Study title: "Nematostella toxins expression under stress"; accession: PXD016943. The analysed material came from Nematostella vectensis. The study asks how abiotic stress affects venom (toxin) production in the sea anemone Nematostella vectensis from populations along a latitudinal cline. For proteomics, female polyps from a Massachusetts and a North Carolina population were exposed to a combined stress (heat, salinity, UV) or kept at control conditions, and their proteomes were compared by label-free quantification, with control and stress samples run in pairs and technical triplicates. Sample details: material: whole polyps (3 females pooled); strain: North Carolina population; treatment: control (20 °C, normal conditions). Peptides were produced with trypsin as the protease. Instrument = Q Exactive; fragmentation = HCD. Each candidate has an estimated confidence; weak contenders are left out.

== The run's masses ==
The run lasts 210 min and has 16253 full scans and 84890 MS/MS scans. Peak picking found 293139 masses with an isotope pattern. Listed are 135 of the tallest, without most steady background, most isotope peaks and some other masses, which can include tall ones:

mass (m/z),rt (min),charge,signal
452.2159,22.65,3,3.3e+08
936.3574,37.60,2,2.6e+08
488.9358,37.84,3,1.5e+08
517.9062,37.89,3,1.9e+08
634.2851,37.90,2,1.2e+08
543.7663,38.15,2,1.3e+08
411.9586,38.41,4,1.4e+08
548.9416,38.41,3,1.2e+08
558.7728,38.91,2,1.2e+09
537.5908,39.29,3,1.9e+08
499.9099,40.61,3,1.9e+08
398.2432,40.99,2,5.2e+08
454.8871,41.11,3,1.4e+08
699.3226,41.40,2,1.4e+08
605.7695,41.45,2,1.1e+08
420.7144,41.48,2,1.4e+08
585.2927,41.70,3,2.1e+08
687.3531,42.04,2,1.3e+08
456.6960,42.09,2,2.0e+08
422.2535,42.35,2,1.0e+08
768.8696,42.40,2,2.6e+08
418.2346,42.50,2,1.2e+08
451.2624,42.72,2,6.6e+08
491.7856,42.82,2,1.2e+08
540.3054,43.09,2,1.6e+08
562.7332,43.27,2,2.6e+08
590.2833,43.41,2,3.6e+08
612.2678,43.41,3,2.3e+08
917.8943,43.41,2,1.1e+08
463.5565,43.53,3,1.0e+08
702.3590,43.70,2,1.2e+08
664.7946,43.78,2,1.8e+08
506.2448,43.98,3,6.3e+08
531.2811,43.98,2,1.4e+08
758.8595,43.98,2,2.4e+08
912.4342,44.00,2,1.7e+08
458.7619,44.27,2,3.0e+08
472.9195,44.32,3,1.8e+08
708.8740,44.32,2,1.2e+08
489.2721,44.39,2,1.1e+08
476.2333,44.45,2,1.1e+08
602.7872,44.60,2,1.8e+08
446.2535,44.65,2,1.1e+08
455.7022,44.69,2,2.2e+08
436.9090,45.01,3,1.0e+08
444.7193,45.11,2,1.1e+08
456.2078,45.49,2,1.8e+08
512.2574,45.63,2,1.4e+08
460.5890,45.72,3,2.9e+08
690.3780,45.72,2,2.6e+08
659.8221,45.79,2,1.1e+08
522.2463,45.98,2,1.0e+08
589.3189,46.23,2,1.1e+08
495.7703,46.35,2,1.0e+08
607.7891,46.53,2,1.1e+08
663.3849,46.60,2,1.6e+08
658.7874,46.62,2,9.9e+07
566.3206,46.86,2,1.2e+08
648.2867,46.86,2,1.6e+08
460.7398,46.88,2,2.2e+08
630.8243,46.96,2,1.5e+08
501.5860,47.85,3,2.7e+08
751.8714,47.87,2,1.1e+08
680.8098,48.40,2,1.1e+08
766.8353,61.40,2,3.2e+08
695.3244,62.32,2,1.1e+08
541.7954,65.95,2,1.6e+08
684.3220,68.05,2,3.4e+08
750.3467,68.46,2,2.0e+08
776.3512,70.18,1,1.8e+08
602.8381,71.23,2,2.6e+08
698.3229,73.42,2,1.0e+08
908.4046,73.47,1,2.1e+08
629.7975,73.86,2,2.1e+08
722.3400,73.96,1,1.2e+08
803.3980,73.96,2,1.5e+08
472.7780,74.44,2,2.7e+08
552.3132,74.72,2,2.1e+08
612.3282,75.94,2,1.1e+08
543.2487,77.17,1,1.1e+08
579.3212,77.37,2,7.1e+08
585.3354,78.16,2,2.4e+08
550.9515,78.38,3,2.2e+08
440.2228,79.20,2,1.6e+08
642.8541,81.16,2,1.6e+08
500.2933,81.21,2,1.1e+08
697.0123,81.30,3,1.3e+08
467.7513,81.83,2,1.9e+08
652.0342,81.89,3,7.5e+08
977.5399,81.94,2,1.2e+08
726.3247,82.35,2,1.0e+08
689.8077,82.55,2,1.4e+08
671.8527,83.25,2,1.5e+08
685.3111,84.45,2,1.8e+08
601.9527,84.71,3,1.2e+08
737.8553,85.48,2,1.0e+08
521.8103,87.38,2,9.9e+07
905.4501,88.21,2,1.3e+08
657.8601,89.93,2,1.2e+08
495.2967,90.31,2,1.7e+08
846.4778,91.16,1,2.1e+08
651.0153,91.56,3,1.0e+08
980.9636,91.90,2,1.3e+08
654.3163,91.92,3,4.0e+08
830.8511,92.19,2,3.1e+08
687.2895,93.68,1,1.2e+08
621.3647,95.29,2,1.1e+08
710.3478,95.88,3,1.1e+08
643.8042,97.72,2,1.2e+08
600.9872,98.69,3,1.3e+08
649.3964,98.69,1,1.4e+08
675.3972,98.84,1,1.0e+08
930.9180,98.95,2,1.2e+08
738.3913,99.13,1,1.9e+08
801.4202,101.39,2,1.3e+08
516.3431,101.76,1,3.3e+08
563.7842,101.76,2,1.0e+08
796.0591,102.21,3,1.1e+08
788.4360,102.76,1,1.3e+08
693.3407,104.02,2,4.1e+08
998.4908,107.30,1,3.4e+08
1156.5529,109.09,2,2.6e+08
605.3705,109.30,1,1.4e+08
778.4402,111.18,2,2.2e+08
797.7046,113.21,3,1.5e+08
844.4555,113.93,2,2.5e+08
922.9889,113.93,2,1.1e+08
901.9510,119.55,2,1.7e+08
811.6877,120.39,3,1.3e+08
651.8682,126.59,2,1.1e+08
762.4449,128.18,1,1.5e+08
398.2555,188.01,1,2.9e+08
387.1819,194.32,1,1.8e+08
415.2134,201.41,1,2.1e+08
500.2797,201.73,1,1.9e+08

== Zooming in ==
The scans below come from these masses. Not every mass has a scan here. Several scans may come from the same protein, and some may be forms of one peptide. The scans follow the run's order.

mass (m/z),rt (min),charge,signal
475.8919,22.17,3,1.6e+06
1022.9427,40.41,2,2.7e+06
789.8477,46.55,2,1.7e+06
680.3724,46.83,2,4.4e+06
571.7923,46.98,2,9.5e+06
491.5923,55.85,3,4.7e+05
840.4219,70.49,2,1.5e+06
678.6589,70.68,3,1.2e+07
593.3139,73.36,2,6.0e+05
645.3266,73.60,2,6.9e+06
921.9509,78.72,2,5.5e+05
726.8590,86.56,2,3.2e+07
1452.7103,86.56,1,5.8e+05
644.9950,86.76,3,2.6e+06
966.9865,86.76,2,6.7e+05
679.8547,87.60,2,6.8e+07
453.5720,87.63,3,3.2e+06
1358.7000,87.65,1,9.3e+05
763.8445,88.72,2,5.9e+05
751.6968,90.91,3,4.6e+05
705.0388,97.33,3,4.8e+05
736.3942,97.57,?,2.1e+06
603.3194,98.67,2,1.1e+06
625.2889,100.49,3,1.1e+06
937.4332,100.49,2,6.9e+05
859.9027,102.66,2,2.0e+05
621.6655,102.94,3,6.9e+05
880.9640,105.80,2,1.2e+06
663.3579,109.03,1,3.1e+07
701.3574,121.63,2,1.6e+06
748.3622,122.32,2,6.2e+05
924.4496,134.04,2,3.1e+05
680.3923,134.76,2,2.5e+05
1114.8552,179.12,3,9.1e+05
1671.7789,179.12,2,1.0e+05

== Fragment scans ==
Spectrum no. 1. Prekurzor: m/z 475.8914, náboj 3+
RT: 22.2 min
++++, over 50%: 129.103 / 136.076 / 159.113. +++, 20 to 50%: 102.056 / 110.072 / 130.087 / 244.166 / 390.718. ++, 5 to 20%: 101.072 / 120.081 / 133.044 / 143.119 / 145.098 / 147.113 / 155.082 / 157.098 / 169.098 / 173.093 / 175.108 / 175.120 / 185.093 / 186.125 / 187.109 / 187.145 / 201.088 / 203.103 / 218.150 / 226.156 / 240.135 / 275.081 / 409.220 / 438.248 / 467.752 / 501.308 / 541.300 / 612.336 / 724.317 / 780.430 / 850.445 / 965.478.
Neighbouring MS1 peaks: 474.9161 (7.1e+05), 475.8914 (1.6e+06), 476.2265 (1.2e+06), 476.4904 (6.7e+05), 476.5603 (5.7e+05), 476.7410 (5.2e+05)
Fragment matches: Imm-H = 110.072, y1-H2O = 129.103, y1-NH3 = 130.087, Imm-C(cam) = 133.044, y1 = 147.113, a2 = 159.113, b2-H2O = 169.098, b2 = 187.109, y2-H2O = 226.156, y2 = 244.166, y4 = 438.248, y10 = 850.445, y11 = 965.478
Leading candidate: SVNC[Carbamidomethyl]DGGGGALGHPK
Reliability: fairly confident

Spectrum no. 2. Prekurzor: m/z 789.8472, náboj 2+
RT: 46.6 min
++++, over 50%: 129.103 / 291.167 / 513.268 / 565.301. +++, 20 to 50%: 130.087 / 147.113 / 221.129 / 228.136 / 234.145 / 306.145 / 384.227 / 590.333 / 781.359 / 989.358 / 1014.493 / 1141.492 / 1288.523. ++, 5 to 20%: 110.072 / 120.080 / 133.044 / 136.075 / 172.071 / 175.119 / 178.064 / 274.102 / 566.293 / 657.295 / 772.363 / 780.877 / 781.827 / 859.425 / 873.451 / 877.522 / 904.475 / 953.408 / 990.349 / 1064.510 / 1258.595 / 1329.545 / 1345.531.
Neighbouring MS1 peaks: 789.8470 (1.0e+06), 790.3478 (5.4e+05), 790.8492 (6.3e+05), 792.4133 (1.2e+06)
Fragment matches: y1-H2O = 129.103, y1-NH3 = 130.087, a1 = 133.044, y1 = 147.113, y2 = 234.145, y3 = 291.167, y5 = 590.333, y8 = 859.425, b9 = 989.358, b11 = 1288.523, b12 = 1345.531
Leading candidate: C[Carbamidomethyl]C[Carbamidomethyl]GGERPGDWLGSK
Reliability: fairly confident

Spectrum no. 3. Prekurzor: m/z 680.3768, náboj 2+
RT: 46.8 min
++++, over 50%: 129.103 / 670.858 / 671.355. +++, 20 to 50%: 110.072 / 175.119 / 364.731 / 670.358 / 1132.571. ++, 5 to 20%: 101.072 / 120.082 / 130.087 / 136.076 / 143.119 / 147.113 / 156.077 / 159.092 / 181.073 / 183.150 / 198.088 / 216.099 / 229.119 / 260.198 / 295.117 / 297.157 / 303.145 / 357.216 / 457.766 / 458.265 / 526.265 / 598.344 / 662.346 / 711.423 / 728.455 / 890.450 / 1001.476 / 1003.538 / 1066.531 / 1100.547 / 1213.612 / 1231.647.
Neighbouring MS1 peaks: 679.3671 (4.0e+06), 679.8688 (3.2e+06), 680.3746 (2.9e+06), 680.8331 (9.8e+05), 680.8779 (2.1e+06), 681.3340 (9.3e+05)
Fragment matches: y1-H2O = 129.103, y1-NH3 = 130.087, y1 = 147.113, y2 = 260.198, b3 = 357.216, parent-H2O^2 = 671.355, y8 = 890.450, b9 = 1001.476, y9 = 1003.538, b10 = 1100.547, y10 = 1132.571, b11 = 1213.612, y11 = 1231.647
Leading candidate: KVEIGEDETVLK
Reliability: confident

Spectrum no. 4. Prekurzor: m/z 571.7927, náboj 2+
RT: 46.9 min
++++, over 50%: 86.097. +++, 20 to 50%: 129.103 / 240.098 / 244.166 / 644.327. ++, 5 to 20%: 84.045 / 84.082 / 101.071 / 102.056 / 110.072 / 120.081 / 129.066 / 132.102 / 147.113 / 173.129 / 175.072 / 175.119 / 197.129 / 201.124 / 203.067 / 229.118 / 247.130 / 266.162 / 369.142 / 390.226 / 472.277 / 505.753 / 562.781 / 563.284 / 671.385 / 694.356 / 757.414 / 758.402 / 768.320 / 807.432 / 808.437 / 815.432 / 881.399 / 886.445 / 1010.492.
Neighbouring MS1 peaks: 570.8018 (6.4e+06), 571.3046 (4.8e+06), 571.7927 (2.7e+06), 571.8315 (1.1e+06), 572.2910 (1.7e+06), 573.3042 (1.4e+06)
Fragment matches: Imm-E-H2O = 84.045, Imm-K-NH3 = 84.082, Imm-L/I = 86.097, a1 = 101.071, Imm-E = 102.056, y1-H2O = 129.103, y1 = 147.113, int(DL-CO) = 201.124, int(DL) = 229.118, b2-NH3 = 240.098, y2 = 244.166, b3-NH3 = 369.142, y4 = 472.277, parent-H2O^2 = 562.781, parent-H2O^2+i = 563.284, y6 = 644.327, y7 = 757.414, b7-H2O = 768.320, b8-H2O = 881.399
Leading candidate: QQEIGDDLPK
Reliability: confident

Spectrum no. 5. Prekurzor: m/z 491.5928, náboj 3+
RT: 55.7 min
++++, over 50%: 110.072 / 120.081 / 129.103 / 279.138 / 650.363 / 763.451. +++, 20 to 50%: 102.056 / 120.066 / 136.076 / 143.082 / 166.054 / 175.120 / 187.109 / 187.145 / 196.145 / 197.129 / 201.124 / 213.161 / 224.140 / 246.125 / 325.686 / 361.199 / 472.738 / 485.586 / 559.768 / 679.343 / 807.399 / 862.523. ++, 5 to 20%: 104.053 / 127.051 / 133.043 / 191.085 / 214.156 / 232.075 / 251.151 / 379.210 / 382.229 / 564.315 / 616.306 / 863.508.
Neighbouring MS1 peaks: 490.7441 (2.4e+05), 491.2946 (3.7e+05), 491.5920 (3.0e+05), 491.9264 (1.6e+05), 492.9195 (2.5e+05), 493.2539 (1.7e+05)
Fragment matches: Imm-E = 102.056, Imm-H = 110.072, Imm-F = 120.081, y1 = 175.120, a2 = 214.156, b2-H2O = 224.140, y7^2 = 472.738, parent-H2O^3 = 485.586, y9^2 = 559.768, y4 = 564.315, y10^2 = 616.306, y5 = 679.343, y6 = 807.399
Leading candidate: QLISSHQDEFIR
Reliability: confident

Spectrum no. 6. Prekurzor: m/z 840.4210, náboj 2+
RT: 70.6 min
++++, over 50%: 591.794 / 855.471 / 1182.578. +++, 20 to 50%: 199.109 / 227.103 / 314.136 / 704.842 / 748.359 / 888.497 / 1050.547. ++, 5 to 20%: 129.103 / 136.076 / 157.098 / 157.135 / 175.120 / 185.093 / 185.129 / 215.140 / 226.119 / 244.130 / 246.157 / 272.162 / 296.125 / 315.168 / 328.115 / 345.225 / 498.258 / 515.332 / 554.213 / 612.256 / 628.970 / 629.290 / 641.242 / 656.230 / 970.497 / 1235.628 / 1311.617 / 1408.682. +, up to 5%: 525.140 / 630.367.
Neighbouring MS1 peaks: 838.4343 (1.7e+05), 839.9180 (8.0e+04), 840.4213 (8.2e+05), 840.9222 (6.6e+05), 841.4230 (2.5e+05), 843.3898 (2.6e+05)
Fragment matches: int(SP-CO) = 157.098, a2 = 157.135, y1 = 175.120, int(SP) = 185.093, b2 = 185.129, int(PE-CO) = 199.109, int(PQ) = 226.119, int(PE) = 227.103, y2 = 246.157, b3 = 272.162, int(SPE-H2O) = 296.125, int(SPE) = 314.136, int(PDD) = 328.115, y3 = 345.225, b5 = 498.258, y5 = 515.332, int(PEPDD) = 554.213, y11^2 = 591.794, y13^2 = 704.842, y14^2 = 748.359, y8 = 855.471, y9 = 970.497, y11 = 1182.578, y12 = 1311.617, y13 = 1408.682
Leading candidate: LASPEPDDPQDAVVAR
Reliability: confident

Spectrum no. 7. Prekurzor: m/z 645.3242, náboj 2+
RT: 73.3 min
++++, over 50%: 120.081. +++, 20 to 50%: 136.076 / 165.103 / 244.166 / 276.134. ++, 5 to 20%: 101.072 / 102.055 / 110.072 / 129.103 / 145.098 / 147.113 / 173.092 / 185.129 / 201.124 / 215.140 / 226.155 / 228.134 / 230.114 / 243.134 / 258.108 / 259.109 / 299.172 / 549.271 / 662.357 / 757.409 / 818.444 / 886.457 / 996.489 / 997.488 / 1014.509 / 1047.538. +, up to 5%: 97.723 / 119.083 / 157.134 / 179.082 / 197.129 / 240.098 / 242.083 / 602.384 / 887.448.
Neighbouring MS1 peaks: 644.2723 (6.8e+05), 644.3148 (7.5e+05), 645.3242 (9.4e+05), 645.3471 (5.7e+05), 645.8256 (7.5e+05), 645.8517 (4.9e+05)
Against scan 4, the neutral mass is about 147.06 Da heavier. Shared peaks include scan 4's y1, y2 and y7.
Fragment matches: Imm-Q = 101.072, Imm-E = 102.055, Imm-F = 120.081, y1-H2O = 129.103, y1 = 147.113, int(EI-CO) = 215.140, y2-H2O = 226.155, int(QE-CO) = 230.114, int(QE-H2O) = 240.098, int(EI) = 243.134, y2 = 244.166, int(QE) = 258.108, b2-NH3 = 259.109, b2 = 276.134, y7 = 757.409, y8 = 886.457, y9-NH3 = 997.488, y9 = 1014.509
Leading candidate: FQQEIGDDLPK
Reliability: confident

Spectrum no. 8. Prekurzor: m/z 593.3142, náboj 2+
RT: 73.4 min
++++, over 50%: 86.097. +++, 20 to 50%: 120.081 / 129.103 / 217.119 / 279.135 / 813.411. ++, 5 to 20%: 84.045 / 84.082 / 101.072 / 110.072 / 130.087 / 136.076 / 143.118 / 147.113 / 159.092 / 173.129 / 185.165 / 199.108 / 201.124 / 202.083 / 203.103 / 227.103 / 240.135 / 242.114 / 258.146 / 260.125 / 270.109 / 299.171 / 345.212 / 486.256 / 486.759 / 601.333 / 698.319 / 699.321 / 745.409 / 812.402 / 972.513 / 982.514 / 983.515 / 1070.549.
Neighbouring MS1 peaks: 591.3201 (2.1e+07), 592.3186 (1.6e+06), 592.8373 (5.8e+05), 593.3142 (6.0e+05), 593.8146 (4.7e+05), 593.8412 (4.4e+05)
Fragment matches: Imm-E-H2O = 84.045, Imm-L/I = 86.097, b2 = 203.103, b3-H2O = 242.114, b3 = 260.125, y5 = 601.333, y7 = 813.411, y9 = 983.515
Leading candidate: TTGIPDLPSER
Reliability: leaning

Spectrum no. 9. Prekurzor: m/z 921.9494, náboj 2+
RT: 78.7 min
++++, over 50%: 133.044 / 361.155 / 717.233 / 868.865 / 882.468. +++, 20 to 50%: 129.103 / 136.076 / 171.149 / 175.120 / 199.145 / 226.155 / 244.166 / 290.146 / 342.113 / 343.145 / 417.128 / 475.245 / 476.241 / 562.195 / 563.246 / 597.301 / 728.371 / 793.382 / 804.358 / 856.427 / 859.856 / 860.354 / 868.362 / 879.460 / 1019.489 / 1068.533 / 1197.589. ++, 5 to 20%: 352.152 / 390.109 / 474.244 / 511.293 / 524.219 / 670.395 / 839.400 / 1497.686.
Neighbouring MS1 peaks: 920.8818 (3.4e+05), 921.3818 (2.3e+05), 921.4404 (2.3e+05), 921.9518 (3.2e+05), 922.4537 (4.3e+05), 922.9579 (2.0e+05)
Fragment matches: y1-H2O = 129.103, a2 = 171.149, b2 = 199.145, y2-H2O = 226.155, y2 = 244.166, y6 = 670.395, y8 = 882.468, y10 = 1068.533, y11 = 1197.589, y14 = 1497.686
Leading candidate: VVFDGQEGEPDAQLNPK
Reliability: fairly confident

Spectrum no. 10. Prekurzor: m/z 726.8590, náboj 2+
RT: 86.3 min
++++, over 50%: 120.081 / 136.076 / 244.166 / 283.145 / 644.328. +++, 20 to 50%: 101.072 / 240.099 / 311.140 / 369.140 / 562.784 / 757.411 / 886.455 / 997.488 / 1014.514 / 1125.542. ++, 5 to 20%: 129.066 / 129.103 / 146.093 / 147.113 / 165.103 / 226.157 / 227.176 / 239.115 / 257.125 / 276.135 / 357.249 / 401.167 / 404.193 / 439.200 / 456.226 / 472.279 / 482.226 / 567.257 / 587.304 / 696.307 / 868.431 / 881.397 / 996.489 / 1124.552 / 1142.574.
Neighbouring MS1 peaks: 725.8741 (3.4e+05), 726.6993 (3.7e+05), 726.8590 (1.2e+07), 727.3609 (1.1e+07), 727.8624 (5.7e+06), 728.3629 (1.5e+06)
Compared with scan 7, this peptide measures about 163.07 Da heavier. The peaks in common include scan 7's y1, y2, y7, y8 and y9. Shifted by that mass: scan 7's b2 to 439.200 (b3 here).
Fragment matches: Imm-Q = 101.072, Imm-F = 120.081, y1-H2O = 129.103, Imm-Y = 136.076, y1 = 147.113, y2-H2O = 226.157, y2 = 244.166, int(QQ) = 257.125, int(FQ) = 276.135, a2 = 283.145, b2 = 311.140, y3 = 357.249, int(IGDD) = 401.167, int(FQQ) = 404.193, b3 = 439.200, y4 = 472.279, y10-H2O^2 = 562.784, b4 = 567.257, y5 = 587.304, y6 = 644.328, b5 = 696.307, y7 = 757.411, y8 = 886.455, y9-NH3 = 997.488, y9 = 1014.514, y10-NH3 = 1125.542, y10 = 1142.574
Leading candidate: YFQQEIGDDLPK
Reliability: confident

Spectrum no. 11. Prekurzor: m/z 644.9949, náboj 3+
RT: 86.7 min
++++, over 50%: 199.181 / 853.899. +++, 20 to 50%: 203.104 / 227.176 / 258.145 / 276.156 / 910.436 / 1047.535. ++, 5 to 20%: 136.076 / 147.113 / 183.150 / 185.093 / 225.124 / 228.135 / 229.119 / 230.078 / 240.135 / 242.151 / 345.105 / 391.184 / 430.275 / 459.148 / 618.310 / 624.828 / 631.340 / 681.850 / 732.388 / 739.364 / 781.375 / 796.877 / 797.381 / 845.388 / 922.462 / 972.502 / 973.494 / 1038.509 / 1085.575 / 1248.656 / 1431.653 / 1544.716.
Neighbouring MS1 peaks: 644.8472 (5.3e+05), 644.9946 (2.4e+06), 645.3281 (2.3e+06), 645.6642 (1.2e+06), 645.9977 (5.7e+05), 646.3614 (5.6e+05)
Fragment matches: Imm-Y = 136.076, y1 = 147.113, a2 = 199.181, b2 = 227.176, int(LN) = 228.135, int(ID) = 229.119, int(ND) = 230.078, y2-H2O = 258.145, y2 = 276.156, int(NDD) = 345.105, y3 = 391.184, int(NDDN) = 459.148, y5 = 618.310, y10^2 = 624.828, y11^2 = 681.850, y12^2 = 739.364, y6 = 781.375, y13^2 = 796.877, y13^2+i = 797.381, y14-NH3^2 = 845.388, y14^2 = 853.899, y15^2 = 910.436, y8 = 1038.509, y10 = 1248.656
Leading candidate: ILNDDNPLKEYNIDEK
Reliability: confident

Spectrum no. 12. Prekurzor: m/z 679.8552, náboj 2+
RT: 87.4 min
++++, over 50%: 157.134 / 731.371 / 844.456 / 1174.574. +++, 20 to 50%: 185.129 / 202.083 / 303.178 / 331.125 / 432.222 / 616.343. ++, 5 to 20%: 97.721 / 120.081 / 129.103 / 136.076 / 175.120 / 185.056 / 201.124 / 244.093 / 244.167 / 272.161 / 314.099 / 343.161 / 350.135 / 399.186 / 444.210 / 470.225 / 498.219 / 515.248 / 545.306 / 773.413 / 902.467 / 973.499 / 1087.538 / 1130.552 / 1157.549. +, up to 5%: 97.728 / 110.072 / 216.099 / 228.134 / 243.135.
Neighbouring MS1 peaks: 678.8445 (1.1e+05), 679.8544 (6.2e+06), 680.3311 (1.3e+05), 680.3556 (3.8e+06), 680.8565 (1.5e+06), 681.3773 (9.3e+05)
Fragment matches: a2 = 157.134, y1 = 175.120, b2 = 185.129, int(IS) = 201.124, int(SN) = 202.083, int(NE-CO) = 216.099, int(EL) = 243.135, int(NE) = 244.093, a3 = 244.167, b3 = 272.161, y2 = 303.178, int(SNE) = 331.125, y3 = 432.222, int(ISNE) = 444.210, b5-NH3 = 498.219, b5 = 515.248, y4 = 545.306, y5 = 616.343, y6 = 731.371, y7 = 844.456, y8 = 973.499, y9 = 1087.538, y10-NH3 = 1157.549, y10 = 1174.574
Leading candidate: AISNELDALEQR
Reliability: confident

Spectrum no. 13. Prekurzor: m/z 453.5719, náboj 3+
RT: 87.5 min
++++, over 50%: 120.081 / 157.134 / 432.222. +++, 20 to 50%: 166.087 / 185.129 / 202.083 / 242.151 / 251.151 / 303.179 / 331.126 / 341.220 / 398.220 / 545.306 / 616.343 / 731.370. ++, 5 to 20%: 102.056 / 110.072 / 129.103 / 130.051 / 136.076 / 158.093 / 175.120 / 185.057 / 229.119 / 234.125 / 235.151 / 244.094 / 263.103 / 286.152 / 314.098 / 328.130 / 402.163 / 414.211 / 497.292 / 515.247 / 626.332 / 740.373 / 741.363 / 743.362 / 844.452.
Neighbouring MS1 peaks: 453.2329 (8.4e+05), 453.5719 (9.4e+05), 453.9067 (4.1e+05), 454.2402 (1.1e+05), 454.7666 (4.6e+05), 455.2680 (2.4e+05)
The same neutral mass as scan 12, at another charge and at about the same time. Recurring here: that scan's b5, y1, y2, y3, y4, y5, y6 and y7.
Fragment matches: Imm-E = 102.056, a2 = 157.134, y1-NH3 = 158.093, y1 = 175.120, b2 = 185.129, int(SN) = 202.083, int(LD) = 229.119, int(NE) = 244.094, y2-NH3 = 286.152, y2 = 303.179, int(SNE) = 331.126, y3-H2O = 414.211, y3 = 432.222, b5 = 515.247, y4 = 545.306, y5 = 616.343, y6 = 731.370, b7 = 743.362, y7 = 844.452
Leading candidate: AISNELDALEQR
Reliability: confident

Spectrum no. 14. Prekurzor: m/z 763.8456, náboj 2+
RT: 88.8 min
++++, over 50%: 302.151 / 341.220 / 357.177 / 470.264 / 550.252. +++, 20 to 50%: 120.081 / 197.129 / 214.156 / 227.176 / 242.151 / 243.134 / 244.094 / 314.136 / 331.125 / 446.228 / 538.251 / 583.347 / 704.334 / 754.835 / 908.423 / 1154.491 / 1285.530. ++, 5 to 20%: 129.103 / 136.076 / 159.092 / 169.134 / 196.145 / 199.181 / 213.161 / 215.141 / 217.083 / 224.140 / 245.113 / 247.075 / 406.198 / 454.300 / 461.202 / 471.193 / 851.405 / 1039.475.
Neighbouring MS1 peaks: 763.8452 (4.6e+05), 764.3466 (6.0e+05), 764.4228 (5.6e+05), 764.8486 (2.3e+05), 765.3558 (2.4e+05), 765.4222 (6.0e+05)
Fragment matches: Imm-F = 120.081, a2 = 214.156, b2-H2O = 224.140, b2 = 242.151, b4-NH3 = 471.193, y6 = 704.334, parent-H2O^2 = 754.835, y7 = 851.405, y8 = 908.423, y9 = 1039.475, y10 = 1154.491, y11 = 1285.530
Leading candidate: QLMDMGFAENQSR
Reliability: confident

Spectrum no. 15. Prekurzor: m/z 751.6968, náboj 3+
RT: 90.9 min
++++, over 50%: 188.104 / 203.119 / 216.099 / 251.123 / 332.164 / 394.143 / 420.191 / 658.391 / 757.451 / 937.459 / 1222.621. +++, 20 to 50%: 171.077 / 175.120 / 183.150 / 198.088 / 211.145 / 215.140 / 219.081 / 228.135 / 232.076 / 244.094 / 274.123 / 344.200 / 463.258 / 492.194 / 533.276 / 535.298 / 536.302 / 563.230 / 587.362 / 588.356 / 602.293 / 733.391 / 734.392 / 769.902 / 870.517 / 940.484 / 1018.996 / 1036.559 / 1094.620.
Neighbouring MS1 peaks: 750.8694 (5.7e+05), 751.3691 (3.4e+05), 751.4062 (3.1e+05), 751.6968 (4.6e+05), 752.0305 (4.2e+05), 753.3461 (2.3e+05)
Fragment matches: y1 = 175.120, a2 = 188.104, b2-H2O = 198.088, b2 = 216.099, y13^2 = 769.902, y7 = 870.517, y16^2 = 937.459, y17^2 = 1018.996, y9 = 1094.620
Leading candidate: NTYGYDSEVESHINNLQIR selected as M+1
Reliability: fairly confident

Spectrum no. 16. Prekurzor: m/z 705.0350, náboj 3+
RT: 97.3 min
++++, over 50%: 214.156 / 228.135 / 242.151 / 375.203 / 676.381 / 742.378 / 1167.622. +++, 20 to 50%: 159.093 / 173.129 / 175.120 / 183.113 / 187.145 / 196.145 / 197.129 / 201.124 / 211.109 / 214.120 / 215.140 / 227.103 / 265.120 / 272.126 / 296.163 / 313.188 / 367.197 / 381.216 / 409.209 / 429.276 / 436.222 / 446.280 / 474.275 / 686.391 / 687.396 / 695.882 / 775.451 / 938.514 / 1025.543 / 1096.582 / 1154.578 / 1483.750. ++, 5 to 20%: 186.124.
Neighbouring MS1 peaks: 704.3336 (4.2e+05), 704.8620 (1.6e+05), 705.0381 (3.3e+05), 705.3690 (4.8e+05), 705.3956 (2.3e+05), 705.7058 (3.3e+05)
Fragment matches: b2-NH3 = 211.109, b2 = 228.135, y13^2 = 742.378, y13 = 1483.750
Leading candidate: INSTTLPEFSFDAVTTNKK
Reliability: tentative

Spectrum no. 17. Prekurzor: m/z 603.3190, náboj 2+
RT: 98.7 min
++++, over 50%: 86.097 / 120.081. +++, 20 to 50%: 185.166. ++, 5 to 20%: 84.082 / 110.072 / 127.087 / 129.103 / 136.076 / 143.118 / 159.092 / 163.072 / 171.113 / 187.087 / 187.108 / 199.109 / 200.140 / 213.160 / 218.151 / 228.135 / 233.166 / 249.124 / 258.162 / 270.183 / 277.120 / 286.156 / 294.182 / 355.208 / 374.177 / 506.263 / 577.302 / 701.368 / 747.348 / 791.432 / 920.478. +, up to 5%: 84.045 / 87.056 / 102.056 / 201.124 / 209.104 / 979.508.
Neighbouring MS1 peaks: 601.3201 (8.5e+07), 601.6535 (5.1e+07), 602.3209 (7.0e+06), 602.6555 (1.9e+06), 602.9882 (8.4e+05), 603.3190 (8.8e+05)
Fragment matches: Imm-E-H2O = 84.045, Imm-K-NH3 = 84.082, Imm-L/I = 86.097, Imm-E = 102.056, Imm-F = 120.081, y1-H2O = 129.103, Imm-W = 159.092, a2 = 258.162, b2 = 286.156, y2 = 294.182, y4 = 506.263, y5 = 577.302, y7 = 791.432, y8 = 920.478
Leading candidate: VWETLAPDFK
Reliability: confident

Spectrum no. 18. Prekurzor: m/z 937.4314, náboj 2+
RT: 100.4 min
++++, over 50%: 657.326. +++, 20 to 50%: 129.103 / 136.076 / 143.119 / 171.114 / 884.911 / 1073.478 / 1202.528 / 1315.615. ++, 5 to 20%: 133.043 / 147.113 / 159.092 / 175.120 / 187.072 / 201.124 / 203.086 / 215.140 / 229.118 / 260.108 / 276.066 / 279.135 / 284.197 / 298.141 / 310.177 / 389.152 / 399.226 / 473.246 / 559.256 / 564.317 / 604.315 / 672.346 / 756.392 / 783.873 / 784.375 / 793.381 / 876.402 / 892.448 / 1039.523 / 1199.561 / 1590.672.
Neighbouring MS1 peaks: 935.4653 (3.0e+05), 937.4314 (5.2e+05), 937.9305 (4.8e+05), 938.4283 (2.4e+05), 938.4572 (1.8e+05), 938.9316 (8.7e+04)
Fragment matches: y1-H2O = 129.103, Imm-C(cam) = 133.043, Imm-Y = 136.076, a2 = 143.119, y1 = 147.113, b2 = 171.114, int(ID-CO) = 201.124, int(ID) = 229.118, int(DC[Carbamidomethyl]) = 276.066, b3 = 284.197, y2 = 310.177, int(IDC[Carbamidomethyl]) = 389.152, b4 = 399.226, y3 = 473.246, b5 = 559.256, y5 = 657.326, b6 = 672.346, y6 = 756.392, y9 = 1073.478, y10 = 1202.528, y11 = 1315.615, y13 = 1590.672
Leading candidate: AVIDC[Carbamidomethyl]LESDDVPSYYK
Reliability: fairly confident

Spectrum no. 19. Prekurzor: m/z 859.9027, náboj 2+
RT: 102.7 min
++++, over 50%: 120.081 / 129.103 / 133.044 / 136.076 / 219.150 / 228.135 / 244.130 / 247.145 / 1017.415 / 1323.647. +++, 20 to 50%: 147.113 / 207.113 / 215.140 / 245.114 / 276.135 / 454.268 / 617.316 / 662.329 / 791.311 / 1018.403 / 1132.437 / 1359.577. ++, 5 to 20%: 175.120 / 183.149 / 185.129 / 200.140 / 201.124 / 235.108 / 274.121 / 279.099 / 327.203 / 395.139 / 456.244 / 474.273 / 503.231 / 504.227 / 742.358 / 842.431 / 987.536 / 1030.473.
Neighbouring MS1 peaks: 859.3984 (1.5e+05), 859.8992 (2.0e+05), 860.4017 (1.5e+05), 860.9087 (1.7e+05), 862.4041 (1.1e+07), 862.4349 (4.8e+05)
Fragment matches: Imm-F = 120.081, Imm-C(cam) = 133.044, Imm-Y = 136.076, a2 = 219.150, b2 = 247.145, int(INLD) = 456.244, b4 = 474.273, y7 = 791.311, y9 = 1017.415, y10 = 1132.437, y12 = 1359.577
Leading candidate: VFINLDPEGPHTC[Carbamidomethyl]GY
Reliability: fairly confident

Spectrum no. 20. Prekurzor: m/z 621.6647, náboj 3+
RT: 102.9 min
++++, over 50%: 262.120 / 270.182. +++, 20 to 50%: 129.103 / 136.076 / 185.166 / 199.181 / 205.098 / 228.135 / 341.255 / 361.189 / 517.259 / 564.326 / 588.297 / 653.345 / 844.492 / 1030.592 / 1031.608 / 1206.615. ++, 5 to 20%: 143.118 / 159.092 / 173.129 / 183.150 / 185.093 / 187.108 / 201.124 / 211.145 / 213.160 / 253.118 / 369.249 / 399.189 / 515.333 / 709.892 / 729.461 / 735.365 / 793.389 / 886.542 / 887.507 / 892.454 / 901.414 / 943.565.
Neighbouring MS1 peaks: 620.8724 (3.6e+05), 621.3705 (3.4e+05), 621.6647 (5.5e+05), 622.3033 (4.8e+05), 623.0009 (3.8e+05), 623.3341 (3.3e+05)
Fragment matches: y1-H2O = 129.103, y12^2 = 653.345, y13^2 = 709.892, y8 = 887.507, y11 = 1206.615
Leading candidate: GGESLLVDGFNAANELKK selected as M+1
Reliability: tentative

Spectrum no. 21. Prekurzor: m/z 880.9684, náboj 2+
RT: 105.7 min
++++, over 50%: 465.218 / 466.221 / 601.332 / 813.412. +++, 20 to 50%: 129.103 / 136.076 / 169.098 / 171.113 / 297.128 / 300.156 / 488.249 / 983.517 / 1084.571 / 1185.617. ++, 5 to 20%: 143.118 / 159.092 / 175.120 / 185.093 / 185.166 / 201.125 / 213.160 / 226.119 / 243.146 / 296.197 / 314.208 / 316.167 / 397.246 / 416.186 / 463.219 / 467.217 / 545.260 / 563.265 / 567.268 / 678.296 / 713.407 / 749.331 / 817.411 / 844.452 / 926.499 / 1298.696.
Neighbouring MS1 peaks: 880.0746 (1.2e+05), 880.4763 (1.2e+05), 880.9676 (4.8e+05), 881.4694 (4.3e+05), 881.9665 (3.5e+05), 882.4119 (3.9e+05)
Fragment matches: Imm-Y = 136.076, a2 = 143.118, b2 = 171.113, y1 = 175.120, int(PS) = 185.093, b3 = 300.156, b4 = 463.219, y4 = 488.249, y5 = 601.332, y7 = 813.412, b8-H2O = 817.411, y8 = 926.499, y9 = 983.517, y10 = 1084.571, y11 = 1185.617, y12 = 1298.696
Leading candidate: AVEYLTTGIPDLPSER
Reliability: fairly confident

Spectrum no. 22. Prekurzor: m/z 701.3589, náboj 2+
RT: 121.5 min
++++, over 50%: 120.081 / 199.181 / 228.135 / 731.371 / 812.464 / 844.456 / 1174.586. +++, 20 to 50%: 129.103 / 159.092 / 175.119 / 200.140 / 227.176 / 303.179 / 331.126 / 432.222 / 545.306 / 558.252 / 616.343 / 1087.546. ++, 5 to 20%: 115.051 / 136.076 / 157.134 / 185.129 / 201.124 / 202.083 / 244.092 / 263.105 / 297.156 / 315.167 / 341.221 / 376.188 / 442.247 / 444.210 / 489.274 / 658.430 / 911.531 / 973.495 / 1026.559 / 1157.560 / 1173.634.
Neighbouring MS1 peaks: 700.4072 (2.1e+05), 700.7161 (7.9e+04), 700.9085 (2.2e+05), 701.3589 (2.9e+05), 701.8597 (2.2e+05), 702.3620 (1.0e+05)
Compared with scan 12, this peptide measures about 43.01 Da heavier. Recurring here: scan 12's y2, y3, y4, y5, y6, y7, y8 and y9. Moved by the same mass: scan 12's b2 to 228.135, b3 to 315.167, b5 to 558.252.
Fragment matches: b1 = 115.051, int(AL-CO) = 157.134, y1 = 175.119, int(AL) = 185.129, a2 = 200.140, int(IS) = 201.124, int(SN) = 202.083, b2 = 228.135, int(NE) = 244.092, b3-H2O = 297.156, y2 = 303.179, b3 = 315.167, int(SNE) = 331.126, y3 = 432.222, int(ISNE) = 444.210, y4 = 545.306, b5 = 558.252, y5 = 616.343, y6 = 731.371, y7 = 844.456, y8 = 973.495, y9 = 1087.546
Leading candidate: [Carbamyl]-AISNELDALEQR
Reliability: fairly confident

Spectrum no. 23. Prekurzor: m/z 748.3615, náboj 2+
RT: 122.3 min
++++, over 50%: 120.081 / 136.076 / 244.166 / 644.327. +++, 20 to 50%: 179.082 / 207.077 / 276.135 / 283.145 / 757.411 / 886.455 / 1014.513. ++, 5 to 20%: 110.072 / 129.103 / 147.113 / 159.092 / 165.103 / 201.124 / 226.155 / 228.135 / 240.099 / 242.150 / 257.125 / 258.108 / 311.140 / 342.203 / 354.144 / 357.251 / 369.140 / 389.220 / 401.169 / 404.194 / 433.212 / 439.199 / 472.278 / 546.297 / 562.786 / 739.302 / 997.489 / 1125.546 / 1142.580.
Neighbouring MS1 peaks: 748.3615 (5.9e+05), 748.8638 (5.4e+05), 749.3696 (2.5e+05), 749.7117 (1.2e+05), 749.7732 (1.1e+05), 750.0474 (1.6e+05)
Relative to scan 10, this peptide measures about 43.00 Da heavier. Shared peaks include scan 10's y2, y3, y4, y6, y7, y8, y9 and y10. Shifted by that mass: that scan's b2 to 354.144, b5 to 739.302.
Fragment matches: Imm-F = 120.081, y1-H2O = 129.103, Imm-Y = 136.076, y1 = 147.113, a1 = 179.082, b1 = 207.077, y2-H2O = 226.155, int(QE-H2O) = 240.099, y2 = 244.166, int(QQ) = 257.125, int(QE) = 258.108, int(FQ) = 276.135, b2 = 354.144, y3 = 357.251, int(IGDD) = 401.169, int(FQQ) = 404.194, y4 = 472.278, y10-H2O^2 = 562.786, y6 = 644.327, b5 = 739.302, y7 = 757.411, y8 = 886.455, y9-NH3 = 997.489, y9 = 1014.513, y10-NH3 = 1125.546, y10 = 1142.580
Leading candidate: [Carbamyl]-YFQQEIGDDLPK
Reliability: fairly confident

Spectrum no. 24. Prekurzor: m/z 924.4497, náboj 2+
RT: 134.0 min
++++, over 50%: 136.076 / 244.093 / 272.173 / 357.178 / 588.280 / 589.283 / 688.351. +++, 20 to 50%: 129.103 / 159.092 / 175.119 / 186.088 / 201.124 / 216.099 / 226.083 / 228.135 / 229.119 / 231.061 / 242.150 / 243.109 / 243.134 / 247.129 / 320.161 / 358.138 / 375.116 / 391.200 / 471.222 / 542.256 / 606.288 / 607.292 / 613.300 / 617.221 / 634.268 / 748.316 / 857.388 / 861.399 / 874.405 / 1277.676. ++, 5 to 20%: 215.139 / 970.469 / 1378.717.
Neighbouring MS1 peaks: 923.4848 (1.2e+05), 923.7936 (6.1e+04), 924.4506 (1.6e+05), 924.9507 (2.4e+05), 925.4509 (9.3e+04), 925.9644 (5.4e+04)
Fragment matches: a2 = 216.099, b2-H2O = 226.083, y2-H2O = 229.119, b2 = 244.093, y2 = 247.129, int(ENL) = 357.178, b3 = 358.138, int(GSDD) = 375.116, b4 = 471.222, b5 = 542.256, b6 = 613.300, y6 = 634.268, y7 = 748.316, b8-NH3 = 857.388, y8 = 861.399, b8 = 874.405, b9-NH3 = 970.469
Leading candidate: NENLAANFLLNQGSDDL
Reliability: confident

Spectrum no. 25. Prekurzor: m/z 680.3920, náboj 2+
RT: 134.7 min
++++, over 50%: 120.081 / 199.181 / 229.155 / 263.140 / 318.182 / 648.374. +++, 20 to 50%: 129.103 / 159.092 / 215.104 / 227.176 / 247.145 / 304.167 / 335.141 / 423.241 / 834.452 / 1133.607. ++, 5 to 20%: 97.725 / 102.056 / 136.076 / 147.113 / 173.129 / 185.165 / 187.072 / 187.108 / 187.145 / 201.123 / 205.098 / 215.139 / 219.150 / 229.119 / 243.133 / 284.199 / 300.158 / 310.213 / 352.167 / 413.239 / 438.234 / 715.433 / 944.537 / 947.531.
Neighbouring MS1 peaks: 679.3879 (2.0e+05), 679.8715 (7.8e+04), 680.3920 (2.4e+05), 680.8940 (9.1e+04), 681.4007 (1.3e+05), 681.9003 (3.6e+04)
Fragment matches: Imm-E = 102.056, Imm-F = 120.081, y1-H2O = 129.103, y1 = 147.113, Imm-W = 159.092, int(GE) = 187.072, y2-NH3 = 187.108, a2 = 199.181, int(EL-CO) = 215.139, b2 = 227.176, int(EL) = 243.133, b3 = 284.199, int(LGE) = 300.158, b4 = 413.239, y4 = 438.234, y6 = 648.374, y7 = 834.452, y8 = 947.531, y10 = 1133.607
Leading candidate: ILGELWPLFSGK
Reliability: confident

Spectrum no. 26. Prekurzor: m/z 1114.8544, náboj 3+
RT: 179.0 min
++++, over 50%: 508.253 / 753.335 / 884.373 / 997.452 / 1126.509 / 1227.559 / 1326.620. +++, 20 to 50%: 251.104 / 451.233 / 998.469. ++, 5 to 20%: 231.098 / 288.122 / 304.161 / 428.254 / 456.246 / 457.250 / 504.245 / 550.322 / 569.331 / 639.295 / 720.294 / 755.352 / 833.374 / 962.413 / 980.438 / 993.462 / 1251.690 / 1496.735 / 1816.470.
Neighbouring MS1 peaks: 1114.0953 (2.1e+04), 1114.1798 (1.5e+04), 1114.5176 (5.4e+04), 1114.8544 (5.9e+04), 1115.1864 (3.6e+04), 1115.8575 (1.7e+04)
Fragment matches: int(TE) = 231.098, b2 = 251.104, int(AES) = 288.122, y2 = 304.161, y3 = 451.233, y4 = 508.253, y5 = 639.295, y6 = 753.335, y7 = 884.373, b9-H2O = 962.413, b9 = 980.438, y8 = 997.452, y9 = 1126.509, y10 = 1227.559, y11 = 1326.620, y13 = 1496.735
Leading candidate: SYIEEAESALATGTEYEGLVTEIMNMGFER selected as M+2
Reliability: fairly confident

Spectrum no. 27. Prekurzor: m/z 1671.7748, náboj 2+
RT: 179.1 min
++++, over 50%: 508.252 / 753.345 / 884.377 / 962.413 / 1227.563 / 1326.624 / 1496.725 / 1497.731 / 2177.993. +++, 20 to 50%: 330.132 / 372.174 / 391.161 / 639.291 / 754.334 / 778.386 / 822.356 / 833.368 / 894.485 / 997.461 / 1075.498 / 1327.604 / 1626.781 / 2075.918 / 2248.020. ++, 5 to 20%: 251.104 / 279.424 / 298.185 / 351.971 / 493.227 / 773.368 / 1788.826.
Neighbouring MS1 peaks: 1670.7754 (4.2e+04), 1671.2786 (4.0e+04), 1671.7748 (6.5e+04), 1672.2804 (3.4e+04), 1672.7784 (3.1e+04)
Fragment matches: b2 = 251.104, int(EEA) = 330.132, int(IEE) = 372.174, b4 = 493.227, y4 = 508.252, y5 = 639.291, y6 = 753.345, b7 = 822.356, y7 = 884.377, b9-H2O = 962.413, y8 = 997.461, b10-H2O = 1075.498, y10 = 1227.563, y11 = 1326.624, y13 = 1496.725, y13+i = 1497.731, y15 = 1788.826, y18 = 2075.918, y20 = 2248.020
Leading candidate: SYIEEAESALATGTEYEGLVTEIMNMGFER selected as M+2
Reliability: fairly confident

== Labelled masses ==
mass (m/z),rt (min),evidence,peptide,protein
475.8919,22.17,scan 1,SVNC[Carbamidomethyl]DGGGGALGHPK,Complex I-13kD-A (A7RRE7)
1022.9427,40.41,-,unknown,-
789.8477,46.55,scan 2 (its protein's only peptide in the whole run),C[Carbamidomethyl]C[Carbamidomethyl]GGERPGDWLGSK,Tetraspanin (A7SK25) (rests on one peptide)
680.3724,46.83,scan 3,KVEIGEDETVLK,UV excision repair protein RAD23 (A7SRL4)
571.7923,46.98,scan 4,QQEIGDDLPK,phosphoenolpyruvate carboxykinase (GTP) (A7S417)
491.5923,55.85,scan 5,QLISSHQDEFIR,UV excision repair protein RAD23 (A7SRL4)
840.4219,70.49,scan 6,LASPEPDDPQDAVVAR,E2 ubiquitin-conjugating enzyme (A7S9Q6)
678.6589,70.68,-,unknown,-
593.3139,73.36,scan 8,TTGIPDLPSER (uncertain),"UV excision repair protein RAD23 (A7SRL4), if the peptide is right"
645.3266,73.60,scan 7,FQQEIGDDLPK,phosphoenolpyruvate carboxykinase (GTP) (A7S417)
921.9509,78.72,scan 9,VVFDGQEGEPDAQLNPK,tRNA-binding domain-containing protein (A7RN11)
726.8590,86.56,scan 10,YFQQEIGDDLPK,phosphoenolpyruvate carboxykinase (GTP) (A7S417)
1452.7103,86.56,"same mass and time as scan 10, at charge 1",YFQQEIGDDLPK,phosphoenolpyruvate carboxykinase (GTP) (A7S417)
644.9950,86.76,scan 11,ILNDDNPLKEYNIDEK,UV excision repair protein RAD23 (A7SRL4)
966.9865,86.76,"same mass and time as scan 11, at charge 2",ILNDDNPLKEYNIDEK,UV excision repair protein RAD23 (A7SRL4)
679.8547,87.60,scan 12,AISNELDALEQR,phosphoenolpyruvate carboxykinase (GTP) (A7S417)
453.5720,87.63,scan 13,AISNELDALEQR,phosphoenolpyruvate carboxykinase (GTP) (A7S417)
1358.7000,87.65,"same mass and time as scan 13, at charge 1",AISNELDALEQR,phosphoenolpyruvate carboxykinase (GTP) (A7S417)
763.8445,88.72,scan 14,QLMDMGFAENQSR,E2 ubiquitin-conjugating enzyme (A7S9Q6)
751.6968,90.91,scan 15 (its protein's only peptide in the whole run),NTYGYDSEVESHINNLQIR selected as M+1,Tetraspanin (A7SK25) (rests on one peptide)
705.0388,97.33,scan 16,INSTTLPEFSFDAVTTNKK (uncertain),"Trimethyllysine dioxygenase, mitochondrial (A7SLB9), if the peptide is right"
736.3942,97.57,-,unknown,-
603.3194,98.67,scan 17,VWETLAPDFK,tRNA-binding domain-containing protein (A7RN11)
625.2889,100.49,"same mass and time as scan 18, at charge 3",AVIDC[Carbamidomethyl]LESDDVPSYYK,"Trimethyllysine dioxygenase, mitochondrial (A7SLB9)"
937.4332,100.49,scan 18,AVIDC[Carbamidomethyl]LESDDVPSYYK,"Trimethyllysine dioxygenase, mitochondrial (A7SLB9)"
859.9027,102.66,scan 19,VFINLDPEGPHTC[Carbamidomethyl]GY,Complex I-13kD-A (A7RRE7)
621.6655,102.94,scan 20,GGESLLVDGFNAANELKK selected as M+1 (uncertain),"Trimethyllysine dioxygenase, mitochondrial (A7SLB9), if the peptide is right"
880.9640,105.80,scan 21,AVEYLTTGIPDLPSER,UV excision repair protein RAD23 (A7SRL4)
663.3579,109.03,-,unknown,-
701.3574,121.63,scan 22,[Carbamyl]-AISNELDALEQR,phosphoenolpyruvate carboxykinase (GTP) (A7S417)
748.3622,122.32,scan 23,[Carbamyl]-YFQQEIGDDLPK,phosphoenolpyruvate carboxykinase (GTP) (A7S417)
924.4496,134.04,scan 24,NENLAANFLLNQGSDDL,UV excision repair protein RAD23 (A7SRL4)
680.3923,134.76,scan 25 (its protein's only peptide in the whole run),ILGELWPLFSGK,ABC transporter domain-containing protein (A7SRG2) (rests on one peptide)
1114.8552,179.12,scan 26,SYIEEAESALATGTEYEGLVTEIMNMGFER selected as M+2,UV excision repair protein RAD23 (A7SRL4)
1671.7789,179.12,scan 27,SYIEEAESALATGTEYEGLVTEIMNMGFER selected as M+2,UV excision repair protein RAD23 (A7SRL4)

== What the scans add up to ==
- Scans 1 and 19: 2 peptides of Complex I-13kD-A (NEMVEDRAFT_v1g90763, A7RRE7). These scans cover residues 55-84 of its 95 residues.
- Scans 2 and 15: 2 peptides of Tetraspanin (NEMVEDRAFT_v1g171463, A7SK25). These scans cover residues 129-147 and 150-163 of its 245 residues.
- Scans 3, 5, 11, 21, 24, 26 and 27: 6 peptides of UV excision repair protein RAD23 (NEMVEDRAFT_v1g246958, A7SRL4). These scans cover residues 14-25, 52-67, 147-176, 193-208, 269-280 and 348-364 of its 364 residues. Scan 8 may belong here too.
- Scans 4, 7, 10, 12, 13, 22 and 23: 4 peptides of phosphoenolpyruvate carboxykinase (GTP) (NEMVEDRAFT_v1g166171, A7S417). These scans cover residues 599-622 of its 627 residues.
- Scans 6 and 14: 2 peptides of E2 ubiquitin-conjugating enzyme (NEMVEDRAFT_v1g235155, A7S9Q6). These scans cover residues 117-132 and 169-181 of its 201 residues.
- Scans 9 and 17: 2 peptides of tRNA-binding domain-containing protein (NEMVEDRAFT_v1g87276, A7RN11). These scans cover residues 94-110 and 113-122 of its 155 residues.